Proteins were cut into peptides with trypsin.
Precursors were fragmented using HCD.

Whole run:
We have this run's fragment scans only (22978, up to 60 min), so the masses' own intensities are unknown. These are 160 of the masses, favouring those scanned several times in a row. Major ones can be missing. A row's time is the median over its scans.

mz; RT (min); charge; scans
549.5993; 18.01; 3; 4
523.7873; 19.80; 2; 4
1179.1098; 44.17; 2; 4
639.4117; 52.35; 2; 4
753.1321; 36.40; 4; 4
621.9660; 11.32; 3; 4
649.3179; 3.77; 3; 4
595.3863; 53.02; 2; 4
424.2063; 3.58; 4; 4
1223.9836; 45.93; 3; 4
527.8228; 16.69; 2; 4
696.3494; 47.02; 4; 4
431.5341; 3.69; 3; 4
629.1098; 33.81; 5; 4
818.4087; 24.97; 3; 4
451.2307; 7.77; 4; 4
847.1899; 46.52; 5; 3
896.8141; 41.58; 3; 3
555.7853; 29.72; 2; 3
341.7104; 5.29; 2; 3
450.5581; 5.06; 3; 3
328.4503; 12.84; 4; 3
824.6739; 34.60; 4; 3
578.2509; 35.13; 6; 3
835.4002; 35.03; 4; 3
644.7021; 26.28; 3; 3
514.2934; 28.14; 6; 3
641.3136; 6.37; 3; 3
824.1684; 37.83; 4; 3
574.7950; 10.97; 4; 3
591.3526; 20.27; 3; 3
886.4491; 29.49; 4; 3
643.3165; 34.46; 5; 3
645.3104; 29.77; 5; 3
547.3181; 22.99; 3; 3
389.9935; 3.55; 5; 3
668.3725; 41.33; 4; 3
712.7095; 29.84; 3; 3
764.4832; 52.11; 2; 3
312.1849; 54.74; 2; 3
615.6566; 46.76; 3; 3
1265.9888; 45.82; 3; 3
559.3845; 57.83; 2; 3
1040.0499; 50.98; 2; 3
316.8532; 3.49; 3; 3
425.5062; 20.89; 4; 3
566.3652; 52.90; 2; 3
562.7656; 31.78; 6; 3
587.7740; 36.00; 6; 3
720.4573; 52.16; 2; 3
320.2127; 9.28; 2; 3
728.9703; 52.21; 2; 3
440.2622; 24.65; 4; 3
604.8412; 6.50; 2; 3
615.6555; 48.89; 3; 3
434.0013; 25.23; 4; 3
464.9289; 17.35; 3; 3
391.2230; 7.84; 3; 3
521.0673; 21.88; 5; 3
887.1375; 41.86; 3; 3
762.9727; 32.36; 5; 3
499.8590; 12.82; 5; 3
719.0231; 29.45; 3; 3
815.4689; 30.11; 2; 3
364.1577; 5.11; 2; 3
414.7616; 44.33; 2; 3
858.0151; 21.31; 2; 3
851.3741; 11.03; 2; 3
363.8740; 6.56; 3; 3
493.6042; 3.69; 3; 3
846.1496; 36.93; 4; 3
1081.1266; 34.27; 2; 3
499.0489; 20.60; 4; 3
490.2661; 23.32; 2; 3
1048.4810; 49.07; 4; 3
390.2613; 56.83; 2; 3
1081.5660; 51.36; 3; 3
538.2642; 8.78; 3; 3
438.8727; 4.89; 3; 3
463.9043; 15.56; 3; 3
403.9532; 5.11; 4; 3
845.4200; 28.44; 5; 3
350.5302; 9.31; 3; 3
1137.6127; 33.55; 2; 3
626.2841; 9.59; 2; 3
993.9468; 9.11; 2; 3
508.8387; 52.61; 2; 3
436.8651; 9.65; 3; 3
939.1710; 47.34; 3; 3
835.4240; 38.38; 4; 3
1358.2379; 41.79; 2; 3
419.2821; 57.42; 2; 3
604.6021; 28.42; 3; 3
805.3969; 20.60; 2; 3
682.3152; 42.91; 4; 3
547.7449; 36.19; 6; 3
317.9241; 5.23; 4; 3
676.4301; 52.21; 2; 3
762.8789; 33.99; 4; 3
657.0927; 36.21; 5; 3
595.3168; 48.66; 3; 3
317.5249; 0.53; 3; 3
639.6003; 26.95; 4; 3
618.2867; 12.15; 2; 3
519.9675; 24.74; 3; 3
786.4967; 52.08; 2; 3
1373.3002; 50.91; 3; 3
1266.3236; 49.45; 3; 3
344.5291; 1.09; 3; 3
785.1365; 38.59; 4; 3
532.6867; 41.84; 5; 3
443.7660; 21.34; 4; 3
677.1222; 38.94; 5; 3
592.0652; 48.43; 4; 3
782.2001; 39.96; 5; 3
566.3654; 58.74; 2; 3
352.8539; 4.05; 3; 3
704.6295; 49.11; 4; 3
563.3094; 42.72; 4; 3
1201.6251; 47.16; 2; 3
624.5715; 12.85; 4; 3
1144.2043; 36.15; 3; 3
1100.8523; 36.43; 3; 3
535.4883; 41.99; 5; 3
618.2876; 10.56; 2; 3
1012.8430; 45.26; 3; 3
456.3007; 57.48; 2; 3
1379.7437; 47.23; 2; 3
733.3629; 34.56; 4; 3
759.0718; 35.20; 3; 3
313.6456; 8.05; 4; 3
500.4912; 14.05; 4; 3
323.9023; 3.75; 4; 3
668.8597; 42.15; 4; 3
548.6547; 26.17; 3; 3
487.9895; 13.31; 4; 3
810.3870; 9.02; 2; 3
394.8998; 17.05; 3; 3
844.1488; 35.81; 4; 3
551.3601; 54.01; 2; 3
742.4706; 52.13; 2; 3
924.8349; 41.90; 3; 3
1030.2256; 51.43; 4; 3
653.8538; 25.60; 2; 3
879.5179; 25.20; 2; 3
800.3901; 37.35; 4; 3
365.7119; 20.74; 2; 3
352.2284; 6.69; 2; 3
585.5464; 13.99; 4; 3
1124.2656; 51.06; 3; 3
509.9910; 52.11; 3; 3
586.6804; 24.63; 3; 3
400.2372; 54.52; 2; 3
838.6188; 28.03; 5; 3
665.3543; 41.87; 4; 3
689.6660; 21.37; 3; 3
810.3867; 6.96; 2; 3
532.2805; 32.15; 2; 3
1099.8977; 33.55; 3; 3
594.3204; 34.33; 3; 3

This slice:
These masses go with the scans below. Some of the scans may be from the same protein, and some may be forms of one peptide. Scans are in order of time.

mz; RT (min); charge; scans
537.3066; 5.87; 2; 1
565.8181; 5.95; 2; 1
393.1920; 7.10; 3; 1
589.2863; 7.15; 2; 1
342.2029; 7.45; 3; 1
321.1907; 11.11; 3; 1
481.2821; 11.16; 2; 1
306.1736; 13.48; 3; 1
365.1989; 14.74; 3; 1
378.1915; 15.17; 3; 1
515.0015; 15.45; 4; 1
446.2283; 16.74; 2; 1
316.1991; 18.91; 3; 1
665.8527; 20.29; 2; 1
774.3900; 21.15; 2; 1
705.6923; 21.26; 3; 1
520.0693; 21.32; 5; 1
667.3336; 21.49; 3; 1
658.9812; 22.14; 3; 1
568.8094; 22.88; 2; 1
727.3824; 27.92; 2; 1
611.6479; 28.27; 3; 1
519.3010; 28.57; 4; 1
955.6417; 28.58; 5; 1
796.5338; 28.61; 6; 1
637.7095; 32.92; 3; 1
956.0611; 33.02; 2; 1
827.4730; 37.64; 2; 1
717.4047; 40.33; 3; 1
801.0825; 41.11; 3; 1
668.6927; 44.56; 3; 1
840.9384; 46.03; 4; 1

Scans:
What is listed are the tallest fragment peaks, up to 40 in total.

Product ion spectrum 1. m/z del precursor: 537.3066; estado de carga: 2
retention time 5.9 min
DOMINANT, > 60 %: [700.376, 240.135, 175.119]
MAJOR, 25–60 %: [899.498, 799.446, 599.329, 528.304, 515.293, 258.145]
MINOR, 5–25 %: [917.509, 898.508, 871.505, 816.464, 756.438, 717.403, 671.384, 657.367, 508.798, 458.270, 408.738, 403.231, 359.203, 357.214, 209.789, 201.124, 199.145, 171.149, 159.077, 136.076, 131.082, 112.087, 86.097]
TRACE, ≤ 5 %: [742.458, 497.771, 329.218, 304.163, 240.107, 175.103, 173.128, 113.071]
Assignment: GTVVTGRVER
Match confidence: 99%
Ions assigned: 112.087 is imm(R-NH3), 131.082 is a2, 159.077 is b2, 171.149 is int(VV-CO), 173.128 is int(TV-CO), 175.119 is y1, 199.145 is int(VV), 201.124 is int(TV), 240.135 is b3-H2O, 258.145 is b3, 304.163 is y2, 329.218 is a4, 357.214 is b4, 359.203 is y6²⁺, 403.231 is y3, 408.738 is y7²⁺, 508.798 is y9²⁺, 528.304 is prec-H2O²⁺, 599.329 is y5-NH3, 671.384 is b7, 700.376 is y6-NH3, 717.403 is y6, 799.446 is y7-NH3, 816.464 is y7, 871.505 is a9, 898.508 is y8-NH3, 899.498 is b9

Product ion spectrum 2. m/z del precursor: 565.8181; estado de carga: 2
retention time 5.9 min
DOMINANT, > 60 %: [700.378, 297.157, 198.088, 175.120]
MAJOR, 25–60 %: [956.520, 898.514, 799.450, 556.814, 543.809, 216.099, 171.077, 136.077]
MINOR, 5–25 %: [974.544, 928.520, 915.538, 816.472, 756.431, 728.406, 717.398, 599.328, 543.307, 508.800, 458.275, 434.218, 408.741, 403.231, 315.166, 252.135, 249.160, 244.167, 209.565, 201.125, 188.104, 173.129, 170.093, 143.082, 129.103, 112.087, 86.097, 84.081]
Relative to scan 1, the neutral mass is about 57.02 Da heavier. The peaks in common include that scan's y1, y3, y6, y7, y7²⁺ and y9²⁺. Moved by the same mass: that scan's b2 to 216.099, b3 to 315.166, b7 to 728.406, b9 to 956.520.
Assignment: [Carbamidomethyl]-GTVVTGRVER
Match confidence: 90%
Ions assigned: 112.087 is imm(R-NH3), 173.129 is int(TV-CO), 175.120 is y1, 188.104 is a2, 198.088 is b2-H2O, 201.125 is int(TV), 216.099 is b2, 297.157 is b3-H2O, 315.166 is b3, 403.231 is y3, 408.741 is y7²⁺, 458.275 is y8²⁺, 508.800 is y9²⁺, 556.814 is prec-H2O²⁺, 599.328 is y5-NH3, 700.378 is y6-NH3, 717.398 is y6, 728.406 is b7, 799.450 is y7-NH3, 816.472 is y7, 898.514 is y8-NH3, 915.538 is y8, 928.520 is a9, 956.520 is b9

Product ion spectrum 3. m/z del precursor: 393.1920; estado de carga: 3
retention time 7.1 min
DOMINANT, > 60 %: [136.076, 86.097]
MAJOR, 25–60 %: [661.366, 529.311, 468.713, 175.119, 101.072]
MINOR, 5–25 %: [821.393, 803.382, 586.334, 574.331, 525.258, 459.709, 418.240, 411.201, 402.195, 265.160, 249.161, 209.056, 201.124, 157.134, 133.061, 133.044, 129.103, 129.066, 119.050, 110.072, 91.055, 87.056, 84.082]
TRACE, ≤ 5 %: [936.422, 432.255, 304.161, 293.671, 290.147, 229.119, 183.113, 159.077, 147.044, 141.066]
Assignment: GALDC[Carbamidomethyl]SGVKDR
Match confidence: 99%
Ions assigned: 84.082 is imm(K-NH3), 86.097 is imm(L/I), 101.072 is a2, 129.066 is b2, 133.044 is imm(C(cam)), 175.119 is y1, 201.124 is int(LD-CO), 229.119 is int(LD), 290.147 is y2, 402.195 is y7-H2O²⁺, 411.201 is y7²⁺, 418.240 is y3, 459.709 is y8-H2O²⁺, 468.713 is y8²⁺, 525.258 is y9²⁺, 574.331 is y5, 661.366 is y6, 803.382 is y7-H2O, 821.393 is y7, 936.422 is y8

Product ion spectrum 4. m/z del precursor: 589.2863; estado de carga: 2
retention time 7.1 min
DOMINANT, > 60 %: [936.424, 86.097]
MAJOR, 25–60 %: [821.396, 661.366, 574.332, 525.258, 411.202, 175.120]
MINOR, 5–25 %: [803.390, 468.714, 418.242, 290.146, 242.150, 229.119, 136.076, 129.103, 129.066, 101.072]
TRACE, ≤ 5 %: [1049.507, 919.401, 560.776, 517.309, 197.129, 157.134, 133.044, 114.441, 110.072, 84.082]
Same neutral mass as scan 3, in a different charge state and at about the same time. The peaks in common include scan 3's y3, y5, y6, y7, y7²⁺, y8, y8²⁺ and y9²⁺.
Assignment: GALDC[Carbamidomethyl]SGVKDR
Match confidence: 99%
Ions assigned: 84.082 is imm(K-NH3), 86.097 is imm(L/I), 101.072 is a2, 129.066 is b2, 133.044 is imm(C(cam)), 175.120 is y1, 229.119 is int(LD), 242.150 is b3, 290.146 is y2, 411.202 is y7²⁺, 418.242 is y3, 468.714 is y8²⁺, 517.309 is y4, 525.258 is y9²⁺, 560.776 is y10²⁺, 574.332 is y5, 661.366 is y6, 803.390 is y7-H2O, 821.396 is y7, 919.401 is y8-NH3, 936.424 is y8, 1049.507 is y9

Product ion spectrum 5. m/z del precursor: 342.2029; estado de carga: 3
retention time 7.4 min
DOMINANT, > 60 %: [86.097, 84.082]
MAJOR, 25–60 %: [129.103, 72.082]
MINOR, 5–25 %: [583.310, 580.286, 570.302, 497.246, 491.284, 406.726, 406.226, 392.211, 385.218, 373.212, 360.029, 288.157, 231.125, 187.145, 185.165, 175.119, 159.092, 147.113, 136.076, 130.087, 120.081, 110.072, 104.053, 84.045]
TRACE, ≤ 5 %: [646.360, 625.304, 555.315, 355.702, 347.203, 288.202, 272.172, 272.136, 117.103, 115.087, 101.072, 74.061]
Assignment: LKHWEAIK
Match confidence: 90%
Ions assigned: 74.061 is y1²⁺, 84.045 is imm(E-H2O), 84.082 is imm(K-NH3), 86.097 is imm(L/I), 110.072 is imm(H), 129.103 is y1-H2O, 130.087 is y1-NH3, 147.113 is y1, 159.092 is imm(W), 392.211 is y6²⁺, 646.360 is y5

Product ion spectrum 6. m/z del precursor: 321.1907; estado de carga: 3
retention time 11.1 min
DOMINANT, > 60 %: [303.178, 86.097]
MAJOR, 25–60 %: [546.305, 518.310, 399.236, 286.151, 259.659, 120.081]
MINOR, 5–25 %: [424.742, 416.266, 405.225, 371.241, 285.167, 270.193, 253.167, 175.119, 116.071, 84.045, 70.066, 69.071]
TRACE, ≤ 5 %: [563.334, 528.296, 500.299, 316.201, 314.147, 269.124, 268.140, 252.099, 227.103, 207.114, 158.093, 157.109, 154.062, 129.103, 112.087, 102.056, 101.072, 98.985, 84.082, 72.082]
Assignment: LREFIQR
Match confidence: 99%
Ions assigned: 84.045 is imm(E-H2O), 86.097 is imm(L/I), 101.072 is imm(Q), 102.056 is imm(E), 112.087 is imm(R-NH3), 120.081 is imm(F), 157.109 is y1-H2O, 158.093 is y1-NH3, 175.119 is y1, 253.167 is b2-NH3, 270.193 is b2, 285.167 is y2-H2O, 286.151 is y2-NH3, 303.178 is y2, 371.241 is a3, 399.236 is b3, 416.266 is y3, 424.742 is y6²⁺, 518.310 is a4, 528.296 is b4-H2O, 546.305 is b4, 563.334 is y4

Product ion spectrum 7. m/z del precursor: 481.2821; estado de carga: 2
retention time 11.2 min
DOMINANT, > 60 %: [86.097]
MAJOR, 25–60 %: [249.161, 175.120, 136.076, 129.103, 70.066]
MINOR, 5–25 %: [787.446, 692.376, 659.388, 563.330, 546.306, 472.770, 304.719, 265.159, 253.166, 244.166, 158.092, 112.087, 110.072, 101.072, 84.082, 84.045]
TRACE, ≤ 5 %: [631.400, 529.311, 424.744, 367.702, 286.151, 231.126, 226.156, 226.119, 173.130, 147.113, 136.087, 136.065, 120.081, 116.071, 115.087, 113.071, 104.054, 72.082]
Same neutral mass as scan 6, at another charge and at about the same time. Shared peaks include that scan's b4, y1, y4 and y6²⁺.
Assignment: LREFIQR
Match confidence: 99%
Ions assigned: 84.045 is imm(E-H2O), 86.097 is imm(L/I), 101.072 is imm(Q), 112.087 is imm(R-NH3), 120.081 is imm(F), 158.092 is y1-NH3, 175.120 is y1, 253.166 is b2-NH3, 286.151 is y2-NH3, 424.744 is y6²⁺, 472.770 is prec-NH3²⁺, 546.306 is b4, 563.330 is y4, 631.400 is a5, 659.388 is b5, 692.376 is y5, 787.446 is b6

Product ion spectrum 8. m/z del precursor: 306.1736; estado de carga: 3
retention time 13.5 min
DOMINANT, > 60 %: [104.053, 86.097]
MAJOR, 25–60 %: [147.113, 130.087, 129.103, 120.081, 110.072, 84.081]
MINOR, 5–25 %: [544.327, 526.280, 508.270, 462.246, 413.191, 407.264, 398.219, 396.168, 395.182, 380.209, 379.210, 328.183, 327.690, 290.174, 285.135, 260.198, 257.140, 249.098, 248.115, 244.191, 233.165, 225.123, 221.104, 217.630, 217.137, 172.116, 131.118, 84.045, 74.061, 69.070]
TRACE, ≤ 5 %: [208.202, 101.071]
Assignment: MLQHFIK
Match confidence: 98%
Ions assigned: 74.061 is y1²⁺, 84.045 is imm(Q-NH3), 84.081 is imm(K-NH3), 86.097 is imm(L/I), 101.071 is imm(Q), 104.053 is imm(M), 110.072 is imm(H), 120.081 is imm(F), 129.103 is y1-H2O, 130.087 is y1-NH3, 147.113 is y1, 217.137 is a2, 257.140 is int(HF-CO), 260.198 is y2, 285.135 is int(HF), 328.183 is y5-NH3²⁺, 379.210 is int(LQH), 398.219 is int(HFI), 407.264 is y3, 413.191 is int(QHF), 526.280 is int(LQHF), 544.327 is y4

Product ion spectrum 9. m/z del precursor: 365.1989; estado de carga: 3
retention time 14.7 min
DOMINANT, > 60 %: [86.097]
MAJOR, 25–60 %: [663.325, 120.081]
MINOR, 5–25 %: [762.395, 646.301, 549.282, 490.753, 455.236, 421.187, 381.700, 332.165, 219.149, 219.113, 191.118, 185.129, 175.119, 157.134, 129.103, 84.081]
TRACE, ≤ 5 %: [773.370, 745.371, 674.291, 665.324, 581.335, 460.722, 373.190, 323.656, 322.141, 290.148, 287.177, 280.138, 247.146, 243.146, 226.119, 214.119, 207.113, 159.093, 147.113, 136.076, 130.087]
Assignment: IAFVNKMDR
Match confidence: 99%
Ions assigned: 84.081 is imm(K-NH3), 86.097 is imm(L/I), 120.081 is imm(F), 157.134 is a2, 175.119 is y1, 185.129 is b2, 191.118 is int(AF-CO), 214.119 is int(VN), 219.113 is int(AF), 219.149 is int(FV-CO), 243.146 is int(NK), 247.146 is int(FV), 290.148 is y2, 323.656 is y5-NH3²⁺, 332.165 is y5²⁺, 373.190 is y6-NH3²⁺, 381.700 is y6²⁺, 421.187 is y3, 455.236 is y7²⁺, 490.753 is y8²⁺, 549.282 is y4, 646.301 is y5-NH3, 663.325 is y5, 745.371 is y6-NH3, 762.395 is y6

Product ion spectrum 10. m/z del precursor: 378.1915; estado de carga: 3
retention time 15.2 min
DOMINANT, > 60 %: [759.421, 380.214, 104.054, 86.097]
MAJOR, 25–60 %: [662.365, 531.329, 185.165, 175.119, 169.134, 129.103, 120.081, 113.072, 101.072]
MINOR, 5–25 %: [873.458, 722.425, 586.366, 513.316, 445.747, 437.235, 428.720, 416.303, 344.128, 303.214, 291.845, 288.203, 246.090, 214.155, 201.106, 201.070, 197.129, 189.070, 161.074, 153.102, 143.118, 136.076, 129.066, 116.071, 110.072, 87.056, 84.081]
Assignment: AGMNPMDLKR
Match confidence: 99%
Ions assigned: 84.081 is imm(K-NH3), 86.097 is imm(L/I), 87.056 is imm(N), 101.072 is a2, 104.054 is imm(M), 129.066 is b2, 161.074 is int(GM-CO), 175.119 is y1, 189.070 is int(GM), 246.090 is int(MN), 303.214 is y2, 344.128 is int(PMD), 380.214 is y6²⁺, 416.303 is y3, 428.720 is y7-NH3²⁺, 437.235 is y7²⁺, 513.316 is y4-H2O, 531.329 is y4, 662.365 is y5, 759.421 is y6, 873.458 is y7

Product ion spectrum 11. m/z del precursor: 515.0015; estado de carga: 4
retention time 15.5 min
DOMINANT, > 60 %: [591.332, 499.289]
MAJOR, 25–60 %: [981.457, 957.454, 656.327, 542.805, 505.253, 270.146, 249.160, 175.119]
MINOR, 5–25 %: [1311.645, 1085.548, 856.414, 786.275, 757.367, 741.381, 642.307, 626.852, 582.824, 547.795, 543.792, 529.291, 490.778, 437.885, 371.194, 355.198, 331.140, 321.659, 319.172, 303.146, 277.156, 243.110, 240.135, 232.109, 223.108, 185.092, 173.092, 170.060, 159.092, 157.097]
Assignment: INQTSAMPEKTDVHWSGR
Match confidence: 99%
Ions assigned: 159.092 is imm(W), 175.119 is y1, 319.172 is y3, 321.659 is y5²⁺, 331.140 is int(WSG), 355.198 is int(PEK), 371.194 is y6²⁺, 437.885 is y11³⁺, 505.253 is y4, 642.307 is y5, 656.327 is y11²⁺, 741.381 is y6, 757.367 is y13²⁺, 856.414 is y7, 957.454 is y8, 1085.548 is y9, 1311.645 is y11

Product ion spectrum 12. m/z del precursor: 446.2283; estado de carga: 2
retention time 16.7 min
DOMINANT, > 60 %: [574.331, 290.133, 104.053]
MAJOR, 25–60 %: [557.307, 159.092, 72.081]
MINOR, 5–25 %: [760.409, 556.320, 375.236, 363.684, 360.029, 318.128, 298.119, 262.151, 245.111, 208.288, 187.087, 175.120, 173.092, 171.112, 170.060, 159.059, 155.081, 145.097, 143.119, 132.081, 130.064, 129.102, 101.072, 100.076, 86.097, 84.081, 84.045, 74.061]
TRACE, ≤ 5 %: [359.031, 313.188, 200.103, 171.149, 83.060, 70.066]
Assignment: MWQAISR
Match confidence: 98%
Ions assigned: 84.045 is imm(Q-NH3), 86.097 is imm(L/I), 101.072 is imm(Q), 104.053 is imm(M), 159.092 is imm(W), 175.120 is y1, 200.103 is int(QA), 262.151 is y2, 290.133 is a2, 313.188 is int(QAI), 318.128 is b2, 375.236 is y3, 556.320 is y5-H2O, 557.307 is y5-NH3, 574.331 is y5, 760.409 is y6

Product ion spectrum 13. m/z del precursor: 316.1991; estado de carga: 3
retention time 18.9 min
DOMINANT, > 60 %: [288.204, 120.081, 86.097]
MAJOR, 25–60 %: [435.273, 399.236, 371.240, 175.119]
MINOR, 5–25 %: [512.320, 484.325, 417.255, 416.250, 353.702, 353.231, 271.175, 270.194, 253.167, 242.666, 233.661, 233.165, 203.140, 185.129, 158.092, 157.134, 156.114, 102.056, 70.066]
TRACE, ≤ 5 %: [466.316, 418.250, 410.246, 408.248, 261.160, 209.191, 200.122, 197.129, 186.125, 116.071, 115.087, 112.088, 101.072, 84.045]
Assignment: LRELFLR
Match confidence: 99%
Ions assigned: 84.045 is imm(E-H2O), 86.097 is imm(L/I), 102.056 is imm(E), 112.088 is imm(R-NH3), 120.081 is imm(F), 158.092 is y1-NH3, 175.119 is y1, 200.122 is b3²⁺, 233.165 is int(LF-CO), 253.167 is b2-NH3, 261.160 is int(LF), 270.194 is b2, 271.175 is y2-NH3, 288.204 is y2, 371.240 is a3, 399.236 is b3, 408.248 is y6-H2O²⁺, 417.255 is y6²⁺, 418.250 is y3-NH3, 435.273 is y3, 484.325 is a4, 512.320 is b4

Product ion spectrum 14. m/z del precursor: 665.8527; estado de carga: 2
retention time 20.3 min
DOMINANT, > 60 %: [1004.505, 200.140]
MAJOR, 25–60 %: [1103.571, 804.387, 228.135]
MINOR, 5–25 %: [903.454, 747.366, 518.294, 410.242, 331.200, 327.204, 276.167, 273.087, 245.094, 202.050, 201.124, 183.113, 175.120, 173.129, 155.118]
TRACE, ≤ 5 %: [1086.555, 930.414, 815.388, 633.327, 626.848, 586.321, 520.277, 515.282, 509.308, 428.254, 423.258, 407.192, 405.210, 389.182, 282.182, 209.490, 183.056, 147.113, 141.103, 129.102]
Assignment: NIVTVGNDIETR
Match confidence: 99%
Ions assigned: 173.129 is int(VT-CO), 175.120 is y1, 183.113 is int(VT-H2O), 200.140 is a2, 201.124 is int(VT), 228.135 is b2, 276.167 is y2, 327.204 is b3, 405.210 is y3, 410.242 is b4-H2O, 428.254 is b4, 509.308 is b5-H2O, 518.294 is y4, 633.327 is y5, 747.366 is y6, 804.387 is y7, 903.454 is y8, 1004.505 is y9, 1086.555 is y10-NH3, 1103.571 is y10

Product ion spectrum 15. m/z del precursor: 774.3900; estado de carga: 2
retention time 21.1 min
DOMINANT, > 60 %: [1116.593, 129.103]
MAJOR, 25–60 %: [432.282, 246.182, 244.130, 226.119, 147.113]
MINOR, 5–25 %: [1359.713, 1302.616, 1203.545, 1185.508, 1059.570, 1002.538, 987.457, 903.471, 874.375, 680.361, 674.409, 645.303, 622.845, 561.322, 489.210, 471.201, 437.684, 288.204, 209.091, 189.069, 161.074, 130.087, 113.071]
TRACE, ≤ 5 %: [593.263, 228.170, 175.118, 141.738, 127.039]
Assignment: GMDKGGVNDLESVVK
Match confidence: 99%
Ions assigned: 129.103 is y1-H2O, 130.087 is y1-NH3, 147.113 is y1, 161.074 is a2, 189.069 is b2, 228.170 is y2-H2O, 244.130 is int(DK), 246.182 is y2, 432.282 is y4, 437.684 is b9²⁺, 471.201 is b5-H2O, 489.210 is b5, 561.322 is y5, 593.263 is b12-H2O²⁺, 622.845 is y12²⁺, 645.303 is b7, 674.409 is y6, 680.361 is y13²⁺, 874.375 is b9, 903.471 is y8, 987.457 is b10, 1002.538 is y9, 1059.570 is y10, 1116.593 is y11, 1185.508 is b12-H2O, 1203.545 is b12, 1302.616 is b13, 1359.713 is y13

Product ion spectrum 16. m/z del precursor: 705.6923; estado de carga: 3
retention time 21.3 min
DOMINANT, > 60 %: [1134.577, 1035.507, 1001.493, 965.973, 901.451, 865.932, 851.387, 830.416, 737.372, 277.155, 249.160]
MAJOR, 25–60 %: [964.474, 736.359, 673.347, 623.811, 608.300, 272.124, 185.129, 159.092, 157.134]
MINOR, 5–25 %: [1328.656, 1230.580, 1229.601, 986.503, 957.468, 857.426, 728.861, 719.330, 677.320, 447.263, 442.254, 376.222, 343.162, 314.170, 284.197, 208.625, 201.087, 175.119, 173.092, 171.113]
Assignment: IAEAAWQVNESTENIGARR
Match confidence: 99%
Ions assigned: 157.134 is a2, 159.092 is imm(W), 171.113 is int(IG), 173.092 is int(AE-CO), 175.119 is y1, 185.129 is b2, 201.087 is int(AE), 272.124 is int(AEA), 314.170 is b3, 343.162 is int(VNE), 442.254 is y4-NH3, 623.811 is y11²⁺, 673.347 is y12²⁺, 728.861 is y13-NH3²⁺, 737.372 is y13²⁺, 830.416 is y14²⁺, 857.426 is y15-NH3²⁺, 865.932 is y15²⁺, 901.451 is y16²⁺, 957.468 is y17-NH3²⁺, 965.973 is y17²⁺, 986.503 is y9-NH3, 1001.493 is y18²⁺, 1328.656 is y12-NH3
Apparently also in the isolation window: YIVALDQGTTSSR, 2+, precursor 705.87. Ions: 277.155 is b2, 376.222 is b3, 447.263 is b4, 608.300 is y6, 736.359 is y7, 851.387 is y8, 964.474 is y9, 1035.507 is y10, 1134.577 is y11

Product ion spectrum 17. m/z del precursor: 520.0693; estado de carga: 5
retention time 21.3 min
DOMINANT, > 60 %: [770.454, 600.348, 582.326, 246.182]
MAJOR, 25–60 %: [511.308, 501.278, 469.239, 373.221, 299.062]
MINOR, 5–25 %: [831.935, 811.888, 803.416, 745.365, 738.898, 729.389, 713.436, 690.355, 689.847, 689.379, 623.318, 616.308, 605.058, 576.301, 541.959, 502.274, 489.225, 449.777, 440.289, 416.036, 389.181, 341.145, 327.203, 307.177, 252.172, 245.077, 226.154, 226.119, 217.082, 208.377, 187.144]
Assignment: KPQDLFDEFAGKHKEHLGTGDVK
Match confidence: 90%
Ions assigned: 226.119 is b4-H2O²⁺, 226.154 is b2, 246.182 is y2, 341.145 is int(PQD), 469.239 is b4, 541.959 is y15³⁺, 576.301 is y6, 582.326 is b5, 623.318 is y17³⁺, 689.379 is y7, 729.389 is b6, 738.898 is y14²⁺, 803.416 is y15-H2O²⁺

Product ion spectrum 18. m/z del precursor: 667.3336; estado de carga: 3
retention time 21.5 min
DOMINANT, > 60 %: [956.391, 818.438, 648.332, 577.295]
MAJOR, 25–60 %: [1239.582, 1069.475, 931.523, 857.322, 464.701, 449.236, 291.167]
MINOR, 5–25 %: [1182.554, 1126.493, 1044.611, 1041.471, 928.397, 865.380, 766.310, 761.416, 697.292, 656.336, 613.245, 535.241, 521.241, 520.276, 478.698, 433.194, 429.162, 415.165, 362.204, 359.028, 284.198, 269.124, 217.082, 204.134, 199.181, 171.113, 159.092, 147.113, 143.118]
Assignment: TDQSHQC[Carbamidomethyl]VIIGIAGASASGK
Match confidence: 99%
Ions assigned: 143.118 is int(IG-CO), 147.113 is y1, 171.113 is int(IG), 204.134 is y2, 217.082 is b2, 284.198 is int(IIG), 291.167 is y3, 362.204 is y4, 429.162 is b7²⁺, 449.236 is y5, 478.698 is b8²⁺, 520.276 is y6, 535.241 is b9²⁺, 577.295 is y7, 648.332 is y8, 697.292 is b6, 761.416 is y9, 818.438 is y10, 857.322 is b7, 928.397 is a8, 931.523 is y11, 956.391 is b8, 1044.611 is y12, 1069.475 is b9, 1182.554 is b10, 1239.582 is b11

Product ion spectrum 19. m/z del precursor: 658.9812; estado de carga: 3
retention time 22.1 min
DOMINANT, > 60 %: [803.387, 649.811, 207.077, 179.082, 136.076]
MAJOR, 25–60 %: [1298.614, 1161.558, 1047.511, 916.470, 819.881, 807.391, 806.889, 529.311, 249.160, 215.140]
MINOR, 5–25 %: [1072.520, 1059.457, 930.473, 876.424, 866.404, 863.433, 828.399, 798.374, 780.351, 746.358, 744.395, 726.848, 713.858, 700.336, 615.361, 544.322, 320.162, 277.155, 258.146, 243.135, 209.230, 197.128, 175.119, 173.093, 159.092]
Assignment: ELATC[Carbamidomethyl]TPEYYRWEQK picked at isotope +1
Match confidence: 80%
Ions assigned: 136.076 is imm(Y), 159.092 is imm(W), 215.140 is a2, 243.135 is b2, 258.146 is y2-NH3, 649.811 is y9²⁺, 700.336 is y10²⁺, 780.351 is y11²⁺, 1072.520 is y7, 1298.614 is y9

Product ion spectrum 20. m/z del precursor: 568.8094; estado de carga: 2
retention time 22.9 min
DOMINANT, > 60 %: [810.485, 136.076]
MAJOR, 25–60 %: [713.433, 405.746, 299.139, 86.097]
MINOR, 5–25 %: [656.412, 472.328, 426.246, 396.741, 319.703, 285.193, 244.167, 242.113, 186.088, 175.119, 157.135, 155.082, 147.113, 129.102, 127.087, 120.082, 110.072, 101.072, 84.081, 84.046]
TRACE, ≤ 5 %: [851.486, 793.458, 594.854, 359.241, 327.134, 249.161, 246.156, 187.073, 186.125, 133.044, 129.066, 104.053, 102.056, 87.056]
Assignment: YYPGSPLIAR
Match confidence: 99%
Ions assigned: 86.097 is imm(L/I), 127.087 is int(PG-CO), 136.076 is imm(Y), 155.082 is int(PG), 175.119 is y1, 242.113 is int(PGS), 246.156 is y2, 285.193 is y5²⁺, 299.139 is a2, 319.703 is y6-H2O²⁺, 327.134 is b2, 359.241 is y3, 396.741 is y8-H2O²⁺, 405.746 is y8²⁺, 472.328 is y4, 656.412 is y6, 713.433 is y7, 793.458 is y8-NH3, 810.485 is y8

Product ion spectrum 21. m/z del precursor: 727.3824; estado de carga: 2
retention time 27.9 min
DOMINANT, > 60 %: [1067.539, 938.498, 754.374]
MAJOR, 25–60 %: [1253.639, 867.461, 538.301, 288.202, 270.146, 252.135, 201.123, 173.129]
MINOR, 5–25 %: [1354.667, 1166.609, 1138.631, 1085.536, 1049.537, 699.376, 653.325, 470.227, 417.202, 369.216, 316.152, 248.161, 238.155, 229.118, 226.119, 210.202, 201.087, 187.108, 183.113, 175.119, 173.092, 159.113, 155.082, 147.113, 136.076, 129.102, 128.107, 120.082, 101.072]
Assignment: VTSVEAITDTVYR
Match confidence: 99%
Ions assigned: 136.076 is imm(Y), 159.113 is int(SV-CO), 173.092 is int(EA-CO), 173.129 is a2, 175.119 is y1, 183.113 is b2-H2O, 187.108 is int(SV), 201.087 is int(EA), 201.123 is b2, 229.118 is int(VE), 270.146 is b3-H2O, 316.152 is int(SVE), 369.216 is b4-H2O, 417.202 is int(TSVE), 538.301 is y4, 653.325 is y5, 754.374 is y6, 867.461 is y7, 938.498 is y8, 1049.537 is y9-H2O, 1067.539 is y9, 1166.609 is y10, 1253.639 is y11

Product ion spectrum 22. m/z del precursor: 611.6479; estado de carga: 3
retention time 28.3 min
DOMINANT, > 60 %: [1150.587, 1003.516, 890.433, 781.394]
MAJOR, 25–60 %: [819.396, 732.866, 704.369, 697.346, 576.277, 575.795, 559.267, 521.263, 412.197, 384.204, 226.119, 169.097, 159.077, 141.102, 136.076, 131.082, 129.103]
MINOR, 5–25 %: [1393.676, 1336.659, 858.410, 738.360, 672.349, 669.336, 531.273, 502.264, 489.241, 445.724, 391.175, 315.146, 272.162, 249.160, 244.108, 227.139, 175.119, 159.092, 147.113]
Assignment: SALPAGWFIADKSGAGER
Match confidence: 99%
Ions assigned: 131.082 is a2, 141.102 is int(PA-CO), 159.077 is b2, 159.092 is imm(W), 169.097 is int(PA), 175.119 is y1, 226.119 is int(PAG), 244.108 is int(GW), 272.162 is b3, 315.146 is int(AGW), 391.175 is int(GWF), 412.197 is int(PAGW), 445.724 is y9²⁺, 489.241 is y5, 502.264 is y10²⁺, 521.263 is y15³⁺, 559.267 is int(PAGWF), 575.795 is y11²⁺, 576.277 is y6, 672.349 is int(PAGWFI), 697.346 is y13²⁺, 704.369 is y7, 732.866 is y14²⁺, 781.394 is y15²⁺, 819.396 is y8, 890.433 is y9, 1003.516 is y10, 1150.587 is y11, 1336.659 is y12, 1393.676 is y13

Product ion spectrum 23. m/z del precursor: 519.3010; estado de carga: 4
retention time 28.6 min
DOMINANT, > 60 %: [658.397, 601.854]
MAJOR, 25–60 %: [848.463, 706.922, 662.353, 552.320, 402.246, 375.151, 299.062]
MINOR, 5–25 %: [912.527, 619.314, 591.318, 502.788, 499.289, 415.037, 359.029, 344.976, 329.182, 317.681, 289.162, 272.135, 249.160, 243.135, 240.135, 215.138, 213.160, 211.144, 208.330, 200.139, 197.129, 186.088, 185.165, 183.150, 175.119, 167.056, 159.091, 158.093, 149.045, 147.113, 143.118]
Assignment: AKEIGYPLVVRPSYVLGGR
Match confidence: 99%
Ions assigned: 158.093 is y1-NH3, 175.119 is y1, 183.150 is int(PL-CO), 185.165 is int(LV-CO), 200.139 is b2, 211.144 is int(PL), 213.160 is int(LV), 215.138 is int(EI-CO), 243.135 is int(EI), 272.135 is y3-NH3, 289.162 is y3, 329.182 is b3, 402.246 is y4, 499.289 is b5, 502.788 is y9²⁺, 552.320 is y10²⁺, 601.854 is y11²⁺, 658.397 is y12²⁺, 662.353 is b6, 706.922 is y13²⁺, 848.463 is y8

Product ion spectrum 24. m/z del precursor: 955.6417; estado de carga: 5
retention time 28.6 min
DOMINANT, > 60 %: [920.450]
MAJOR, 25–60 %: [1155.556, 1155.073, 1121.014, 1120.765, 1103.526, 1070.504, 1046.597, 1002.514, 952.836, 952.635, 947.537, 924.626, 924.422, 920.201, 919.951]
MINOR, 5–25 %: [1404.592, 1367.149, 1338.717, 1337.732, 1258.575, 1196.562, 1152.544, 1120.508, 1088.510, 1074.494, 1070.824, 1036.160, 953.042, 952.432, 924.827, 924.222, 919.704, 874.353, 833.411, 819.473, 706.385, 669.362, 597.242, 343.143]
Assignment: TGHWDNYKDAMFTTSSENREYC[Carbamidomethyl]IKPMNC[Carbamidomethyl]PGHVQIFNQGLK
Match confidence: 90%
Ions assigned: 343.143 is int(PMN), 597.242 is b5, 669.362 is y12²⁺, 706.385 is y6, 819.473 is y7, 874.353 is b7, 920.450 is y16²⁺, 947.537 is y8, 1036.160 is y26³⁺, 1046.597 is y9, 1103.526 is y28³⁺, 1152.544 is y29³⁺, 1337.732 is y12

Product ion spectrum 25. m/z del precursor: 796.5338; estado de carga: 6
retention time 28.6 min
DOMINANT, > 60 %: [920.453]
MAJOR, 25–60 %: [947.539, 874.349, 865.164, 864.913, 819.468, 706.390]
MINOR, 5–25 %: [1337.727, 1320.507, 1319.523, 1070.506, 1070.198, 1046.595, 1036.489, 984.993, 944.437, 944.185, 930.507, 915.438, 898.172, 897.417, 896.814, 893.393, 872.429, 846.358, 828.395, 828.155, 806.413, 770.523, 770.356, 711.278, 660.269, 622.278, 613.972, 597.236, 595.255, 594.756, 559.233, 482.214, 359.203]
The same neutral mass as scan 24, at another charge and at about the same time. The peaks in common include scan 24's b5, b7, y6, y7, y8, y9, y12 and y16²⁺.
Assignment: TGHWDNYKDAMFTTSSENREYC[Carbamidomethyl]IKPMNC[Carbamidomethyl]PGHVQIFNQGLK
Match confidence: 90%
Ions assigned: 482.214 is b4, 559.233 is b9²⁺, 594.756 is b10²⁺, 595.255 is b10²⁺ iso1, 597.236 is b5, 613.972 is y16³⁺, 660.269 is b11²⁺, 706.390 is y6, 711.278 is b6, 806.413 is y14²⁺, 819.468 is y7, 874.349 is b7, 920.453 is y16²⁺, 930.507 is y8-NH3, 947.539 is y8, 1046.595 is y9, 1319.523 is b11, 1337.727 is y12

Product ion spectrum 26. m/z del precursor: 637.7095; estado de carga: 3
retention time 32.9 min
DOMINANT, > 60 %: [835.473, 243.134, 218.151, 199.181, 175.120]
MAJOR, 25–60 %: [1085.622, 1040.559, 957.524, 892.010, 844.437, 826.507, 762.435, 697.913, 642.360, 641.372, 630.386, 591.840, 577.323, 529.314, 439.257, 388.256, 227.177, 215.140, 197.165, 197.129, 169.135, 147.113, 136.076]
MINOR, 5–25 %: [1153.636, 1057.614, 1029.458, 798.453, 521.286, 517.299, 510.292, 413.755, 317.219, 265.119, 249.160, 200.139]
Assignment: KISNIREMLPVLEAVAK
Match confidence: 99%
Ions assigned: 147.113 is y1, 169.135 is int(PV-CO), 197.129 is int(PV), 200.139 is y2-H2O, 215.140 is int(LE-CO), 218.151 is y2, 243.134 is int(LE), 317.219 is y3, 388.256 is y4, 413.755 is y8²⁺, 439.257 is int(PVLE), 510.292 is int(PVLEA), 517.299 is y5, 591.840 is b10²⁺, 630.386 is y6, 641.372 is b11²⁺, 697.913 is b12²⁺, 762.435 is b13²⁺, 826.507 is y8, 835.473 is y15²⁺, 892.010 is y16²⁺, 1057.614 is a9, 1085.622 is b9

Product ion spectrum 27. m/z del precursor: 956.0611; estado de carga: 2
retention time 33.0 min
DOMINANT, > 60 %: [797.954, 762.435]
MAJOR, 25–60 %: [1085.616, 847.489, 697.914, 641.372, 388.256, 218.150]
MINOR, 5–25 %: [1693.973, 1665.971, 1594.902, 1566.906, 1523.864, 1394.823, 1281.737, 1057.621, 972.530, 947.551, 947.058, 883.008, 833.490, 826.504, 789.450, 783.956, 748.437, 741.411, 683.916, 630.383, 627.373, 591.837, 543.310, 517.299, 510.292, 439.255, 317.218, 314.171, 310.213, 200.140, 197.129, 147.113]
The same neutral mass as scan 26, in a different charge state and at about the same time. The peaks in common include that scan's b13²⁺, y1, y2, y3, y4, y5, y6 and y8.
Assignment: KISNIREMLPVLEAVAK
Match confidence: 99%
Ions assigned: 147.113 is y1, 197.129 is int(PV), 200.140 is y2-H2O, 218.150 is y2, 310.213 is int(LPV), 314.171 is int(LEA), 317.218 is y3, 388.256 is y4, 439.255 is int(PVLE), 510.292 is int(PVLEA), 517.299 is y5, 543.310 is b9²⁺, 591.837 is b10²⁺, 630.383 is y6, 641.372 is b11²⁺, 697.914 is b12²⁺, 762.435 is b13²⁺, 797.954 is b14²⁺, 826.504 is y8, 847.489 is b15²⁺, 883.008 is b16²⁺, 947.058 is prec-H2O²⁺, 947.551 is prec-NH3²⁺, 972.530 is b8, 1057.621 is a9, 1085.616 is b9, 1281.737 is b11, 1394.823 is b12, 1523.864 is b13, 1566.906 is a14, 1594.902 is b14, 1665.971 is a15, 1693.973 is b15

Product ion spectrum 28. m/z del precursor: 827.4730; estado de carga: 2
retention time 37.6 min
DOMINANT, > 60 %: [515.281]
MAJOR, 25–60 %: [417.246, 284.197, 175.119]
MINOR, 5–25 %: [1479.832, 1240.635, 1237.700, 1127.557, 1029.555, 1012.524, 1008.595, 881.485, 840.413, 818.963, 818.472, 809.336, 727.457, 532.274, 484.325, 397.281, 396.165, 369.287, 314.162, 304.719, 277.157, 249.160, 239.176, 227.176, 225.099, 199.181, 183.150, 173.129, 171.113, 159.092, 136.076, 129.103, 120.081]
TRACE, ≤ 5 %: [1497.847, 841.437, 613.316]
Assignment: IGLLLDMPLRDIER
Match confidence: 99%
Ions assigned: 171.113 is b2, 175.119 is y1, 199.181 is int(LL-CO), 227.176 is int(LL), 284.197 is b3, 369.287 is a4, 397.281 is b4, 417.246 is y3, 515.281 is y8²⁺, 532.274 is y4, 818.472 is prec-H2O²⁺, 818.963 is prec-NH3²⁺, 881.485 is y7-NH3, 1012.524 is y8-NH3, 1029.555 is y8, 1127.557 is y9-NH3, 1237.700 is b11, 1240.635 is y10-NH3, 1479.832 is b13

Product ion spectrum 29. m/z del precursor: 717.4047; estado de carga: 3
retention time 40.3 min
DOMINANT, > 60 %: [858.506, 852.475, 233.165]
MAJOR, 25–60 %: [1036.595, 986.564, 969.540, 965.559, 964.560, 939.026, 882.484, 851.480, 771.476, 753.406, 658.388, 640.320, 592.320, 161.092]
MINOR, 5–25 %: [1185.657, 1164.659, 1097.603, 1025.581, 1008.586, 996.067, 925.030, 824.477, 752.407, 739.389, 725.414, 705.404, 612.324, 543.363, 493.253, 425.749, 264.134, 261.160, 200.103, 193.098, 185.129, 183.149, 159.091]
Assignment: LFGGQHLVIAQQSLDRLLAA
Match confidence: 99%
Ions assigned: 161.092 is y2, 185.129 is int(IA), 200.103 is int(AQ), 233.165 is a2, 261.160 is b2, 543.363 is y5, 612.324 is a6, 640.320 is b6, 658.388 is y6, 725.414 is a7, 753.406 is b7, 771.476 is y7, 824.477 is y15²⁺, 852.475 is b8, 858.506 is y8, 882.484 is b16²⁺, 939.026 is b17²⁺, 965.559 is b9, 969.540 is y9-NH3, 986.564 is y9, 1036.595 is b10, 1097.603 is y10-NH3, 1164.659 is b11, 1185.657 is y11

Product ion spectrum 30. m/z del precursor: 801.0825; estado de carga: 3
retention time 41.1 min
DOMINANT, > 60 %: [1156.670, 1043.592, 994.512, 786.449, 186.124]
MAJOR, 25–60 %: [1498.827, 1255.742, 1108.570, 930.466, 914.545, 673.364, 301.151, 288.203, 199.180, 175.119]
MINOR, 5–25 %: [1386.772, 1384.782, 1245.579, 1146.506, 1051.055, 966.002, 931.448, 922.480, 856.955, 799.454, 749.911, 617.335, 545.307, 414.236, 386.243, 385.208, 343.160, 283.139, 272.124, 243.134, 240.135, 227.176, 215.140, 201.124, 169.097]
Assignment: GKDLGSMDVNEVIEKLQQEIR
Match confidence: 99%
Ions assigned: 169.097 is b2-NH3, 175.119 is y1, 186.124 is b2, 215.140 is int(IE-CO), 243.134 is int(IE), 283.139 is b3-H2O, 288.203 is y2, 301.151 is b3, 343.160 is int(VNE), 386.243 is a4, 414.236 is b4, 545.307 is y4, 673.364 is y5, 749.911 is y12²⁺, 786.449 is y6, 799.454 is y13²⁺, 914.545 is y7, 922.480 is y15²⁺, 966.002 is y16²⁺, 994.512 is y17²⁺, 1043.592 is y8, 1051.055 is y18²⁺, 1108.570 is y19²⁺, 1146.506 is b11, 1156.670 is y9, 1245.579 is b12, 1255.742 is y10, 1384.782 is y11, 1498.827 is y12

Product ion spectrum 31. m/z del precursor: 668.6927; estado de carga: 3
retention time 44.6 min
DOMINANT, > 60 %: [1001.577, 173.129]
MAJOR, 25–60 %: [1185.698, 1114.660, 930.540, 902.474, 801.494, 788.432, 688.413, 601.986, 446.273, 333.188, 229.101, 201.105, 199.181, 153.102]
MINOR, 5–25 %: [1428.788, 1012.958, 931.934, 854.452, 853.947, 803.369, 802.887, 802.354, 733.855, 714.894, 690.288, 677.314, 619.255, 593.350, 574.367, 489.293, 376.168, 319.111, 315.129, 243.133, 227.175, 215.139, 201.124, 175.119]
Assignment: TVPMFNEALAELNKIASR
Match confidence: 99%
Ions assigned: 173.129 is a2, 175.119 is y1, 201.105 is int(PM-CO), 201.124 is b2, 215.139 is int(EL-CO), 229.101 is int(PM), 243.133 is int(EL), 315.129 is int(NEA), 333.188 is y3, 376.168 is int(PMF), 446.273 is y4, 574.367 is y5, 593.350 is y11²⁺, 601.986 is y16³⁺, 619.255 is int(PMFNE), 688.413 is y6, 690.288 is int(PMFNEA), 714.894 is y13²⁺, 788.432 is y14²⁺, 801.494 is y7, 802.354 is b7-NH3, 853.947 is y15²⁺, 854.452 is y15²⁺ iso1, 902.474 is y16²⁺, 930.540 is y8, 1001.577 is y9, 1114.660 is y10, 1185.698 is y11, 1428.788 is y13

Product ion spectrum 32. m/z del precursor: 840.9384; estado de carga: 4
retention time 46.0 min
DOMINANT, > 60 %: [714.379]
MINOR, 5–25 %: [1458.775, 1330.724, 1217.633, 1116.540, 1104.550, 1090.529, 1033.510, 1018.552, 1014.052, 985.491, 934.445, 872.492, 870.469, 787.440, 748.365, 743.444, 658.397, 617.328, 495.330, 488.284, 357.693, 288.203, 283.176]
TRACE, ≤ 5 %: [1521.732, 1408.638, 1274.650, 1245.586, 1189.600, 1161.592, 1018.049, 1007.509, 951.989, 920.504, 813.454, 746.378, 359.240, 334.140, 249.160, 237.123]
Assignment: GKGNVEYWVALIQPGKVLYEMDGVPEELAR
Match confidence: 99%
Ions assigned: 283.176 is int(PGK), 357.693 is y6²⁺, 359.240 is y3, 488.284 is y4, 495.330 is int(PGKVL), 617.328 is y5, 658.397 is int(PGKVLY), 714.379 is y6, 748.365 is b7, 813.454 is y7, 870.469 is y8, 920.504 is b17²⁺, 934.445 is b8, 951.989 is y17²⁺, 985.491 is y9, 1007.509 is y18-NH3²⁺, 1033.510 is b9, 1104.550 is b10, 1116.540 is y10, 1217.633 is b11, 1245.586 is y11, 1274.650 is b23²⁺, 1330.724 is b12, 1408.638 is y12, 1458.775 is b13, 1521.732 is y13

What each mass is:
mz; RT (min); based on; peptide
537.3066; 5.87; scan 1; GTVVTGRVER
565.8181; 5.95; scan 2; [Carbamidomethyl]-GTVVTGRVER
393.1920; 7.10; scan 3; GALDC[Carbamidomethyl]SGVKDR
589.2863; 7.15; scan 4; GALDC[Carbamidomethyl]SGVKDR
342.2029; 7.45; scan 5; LKHWEAIK
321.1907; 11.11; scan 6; LREFIQR
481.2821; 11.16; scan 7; LREFIQR
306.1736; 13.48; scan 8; MLQHFIK
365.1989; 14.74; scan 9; IAFVNKMDR
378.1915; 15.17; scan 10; AGMNPMDLKR
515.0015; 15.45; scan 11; INQTSAMPEKTDVHWSGR
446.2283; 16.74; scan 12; MWQAISR
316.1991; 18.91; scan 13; LRELFLR
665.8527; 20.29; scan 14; NIVTVGNDIETR
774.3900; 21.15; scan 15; GMDKGGVNDLESVVK
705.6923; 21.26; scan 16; IAEAAWQVNESTENIGARR
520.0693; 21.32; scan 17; KPQDLFDEFAGKHKEHLGTGDVK
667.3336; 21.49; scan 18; TDQSHQC[Carbamidomethyl]VIIGIAGASASGK
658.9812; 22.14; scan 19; ELATC[Carbamidomethyl]TPEYYRWEQK picked at isotope +1 (uncertain)
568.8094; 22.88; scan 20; YYPGSPLIAR
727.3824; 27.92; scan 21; VTSVEAITDTVYR
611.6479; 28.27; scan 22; SALPAGWFIADKSGAGER
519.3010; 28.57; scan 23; AKEIGYPLVVRPSYVLGGR
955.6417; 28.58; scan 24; TGHWDNYKDAMFTTSSENREYC[Carbamidomethyl]IKPMNC[Carbamidomethyl]PGHVQIFNQGLK
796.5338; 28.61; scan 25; TGHWDNYKDAMFTTSSENREYC[Carbamidomethyl]IKPMNC[Carbamidomethyl]PGHVQIFNQGLK
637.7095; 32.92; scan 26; KISNIREMLPVLEAVAK
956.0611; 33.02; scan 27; KISNIREMLPVLEAVAK
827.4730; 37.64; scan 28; IGLLLDMPLRDIER
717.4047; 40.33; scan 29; LFGGQHLVIAQQSLDRLLAA
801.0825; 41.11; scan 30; GKDLGSMDVNEVIEKLQQEIR
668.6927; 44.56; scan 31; TVPMFNEALAELNKIASR
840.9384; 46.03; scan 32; GKGNVEYWVALIQPGKVLYEMDGVPEELAR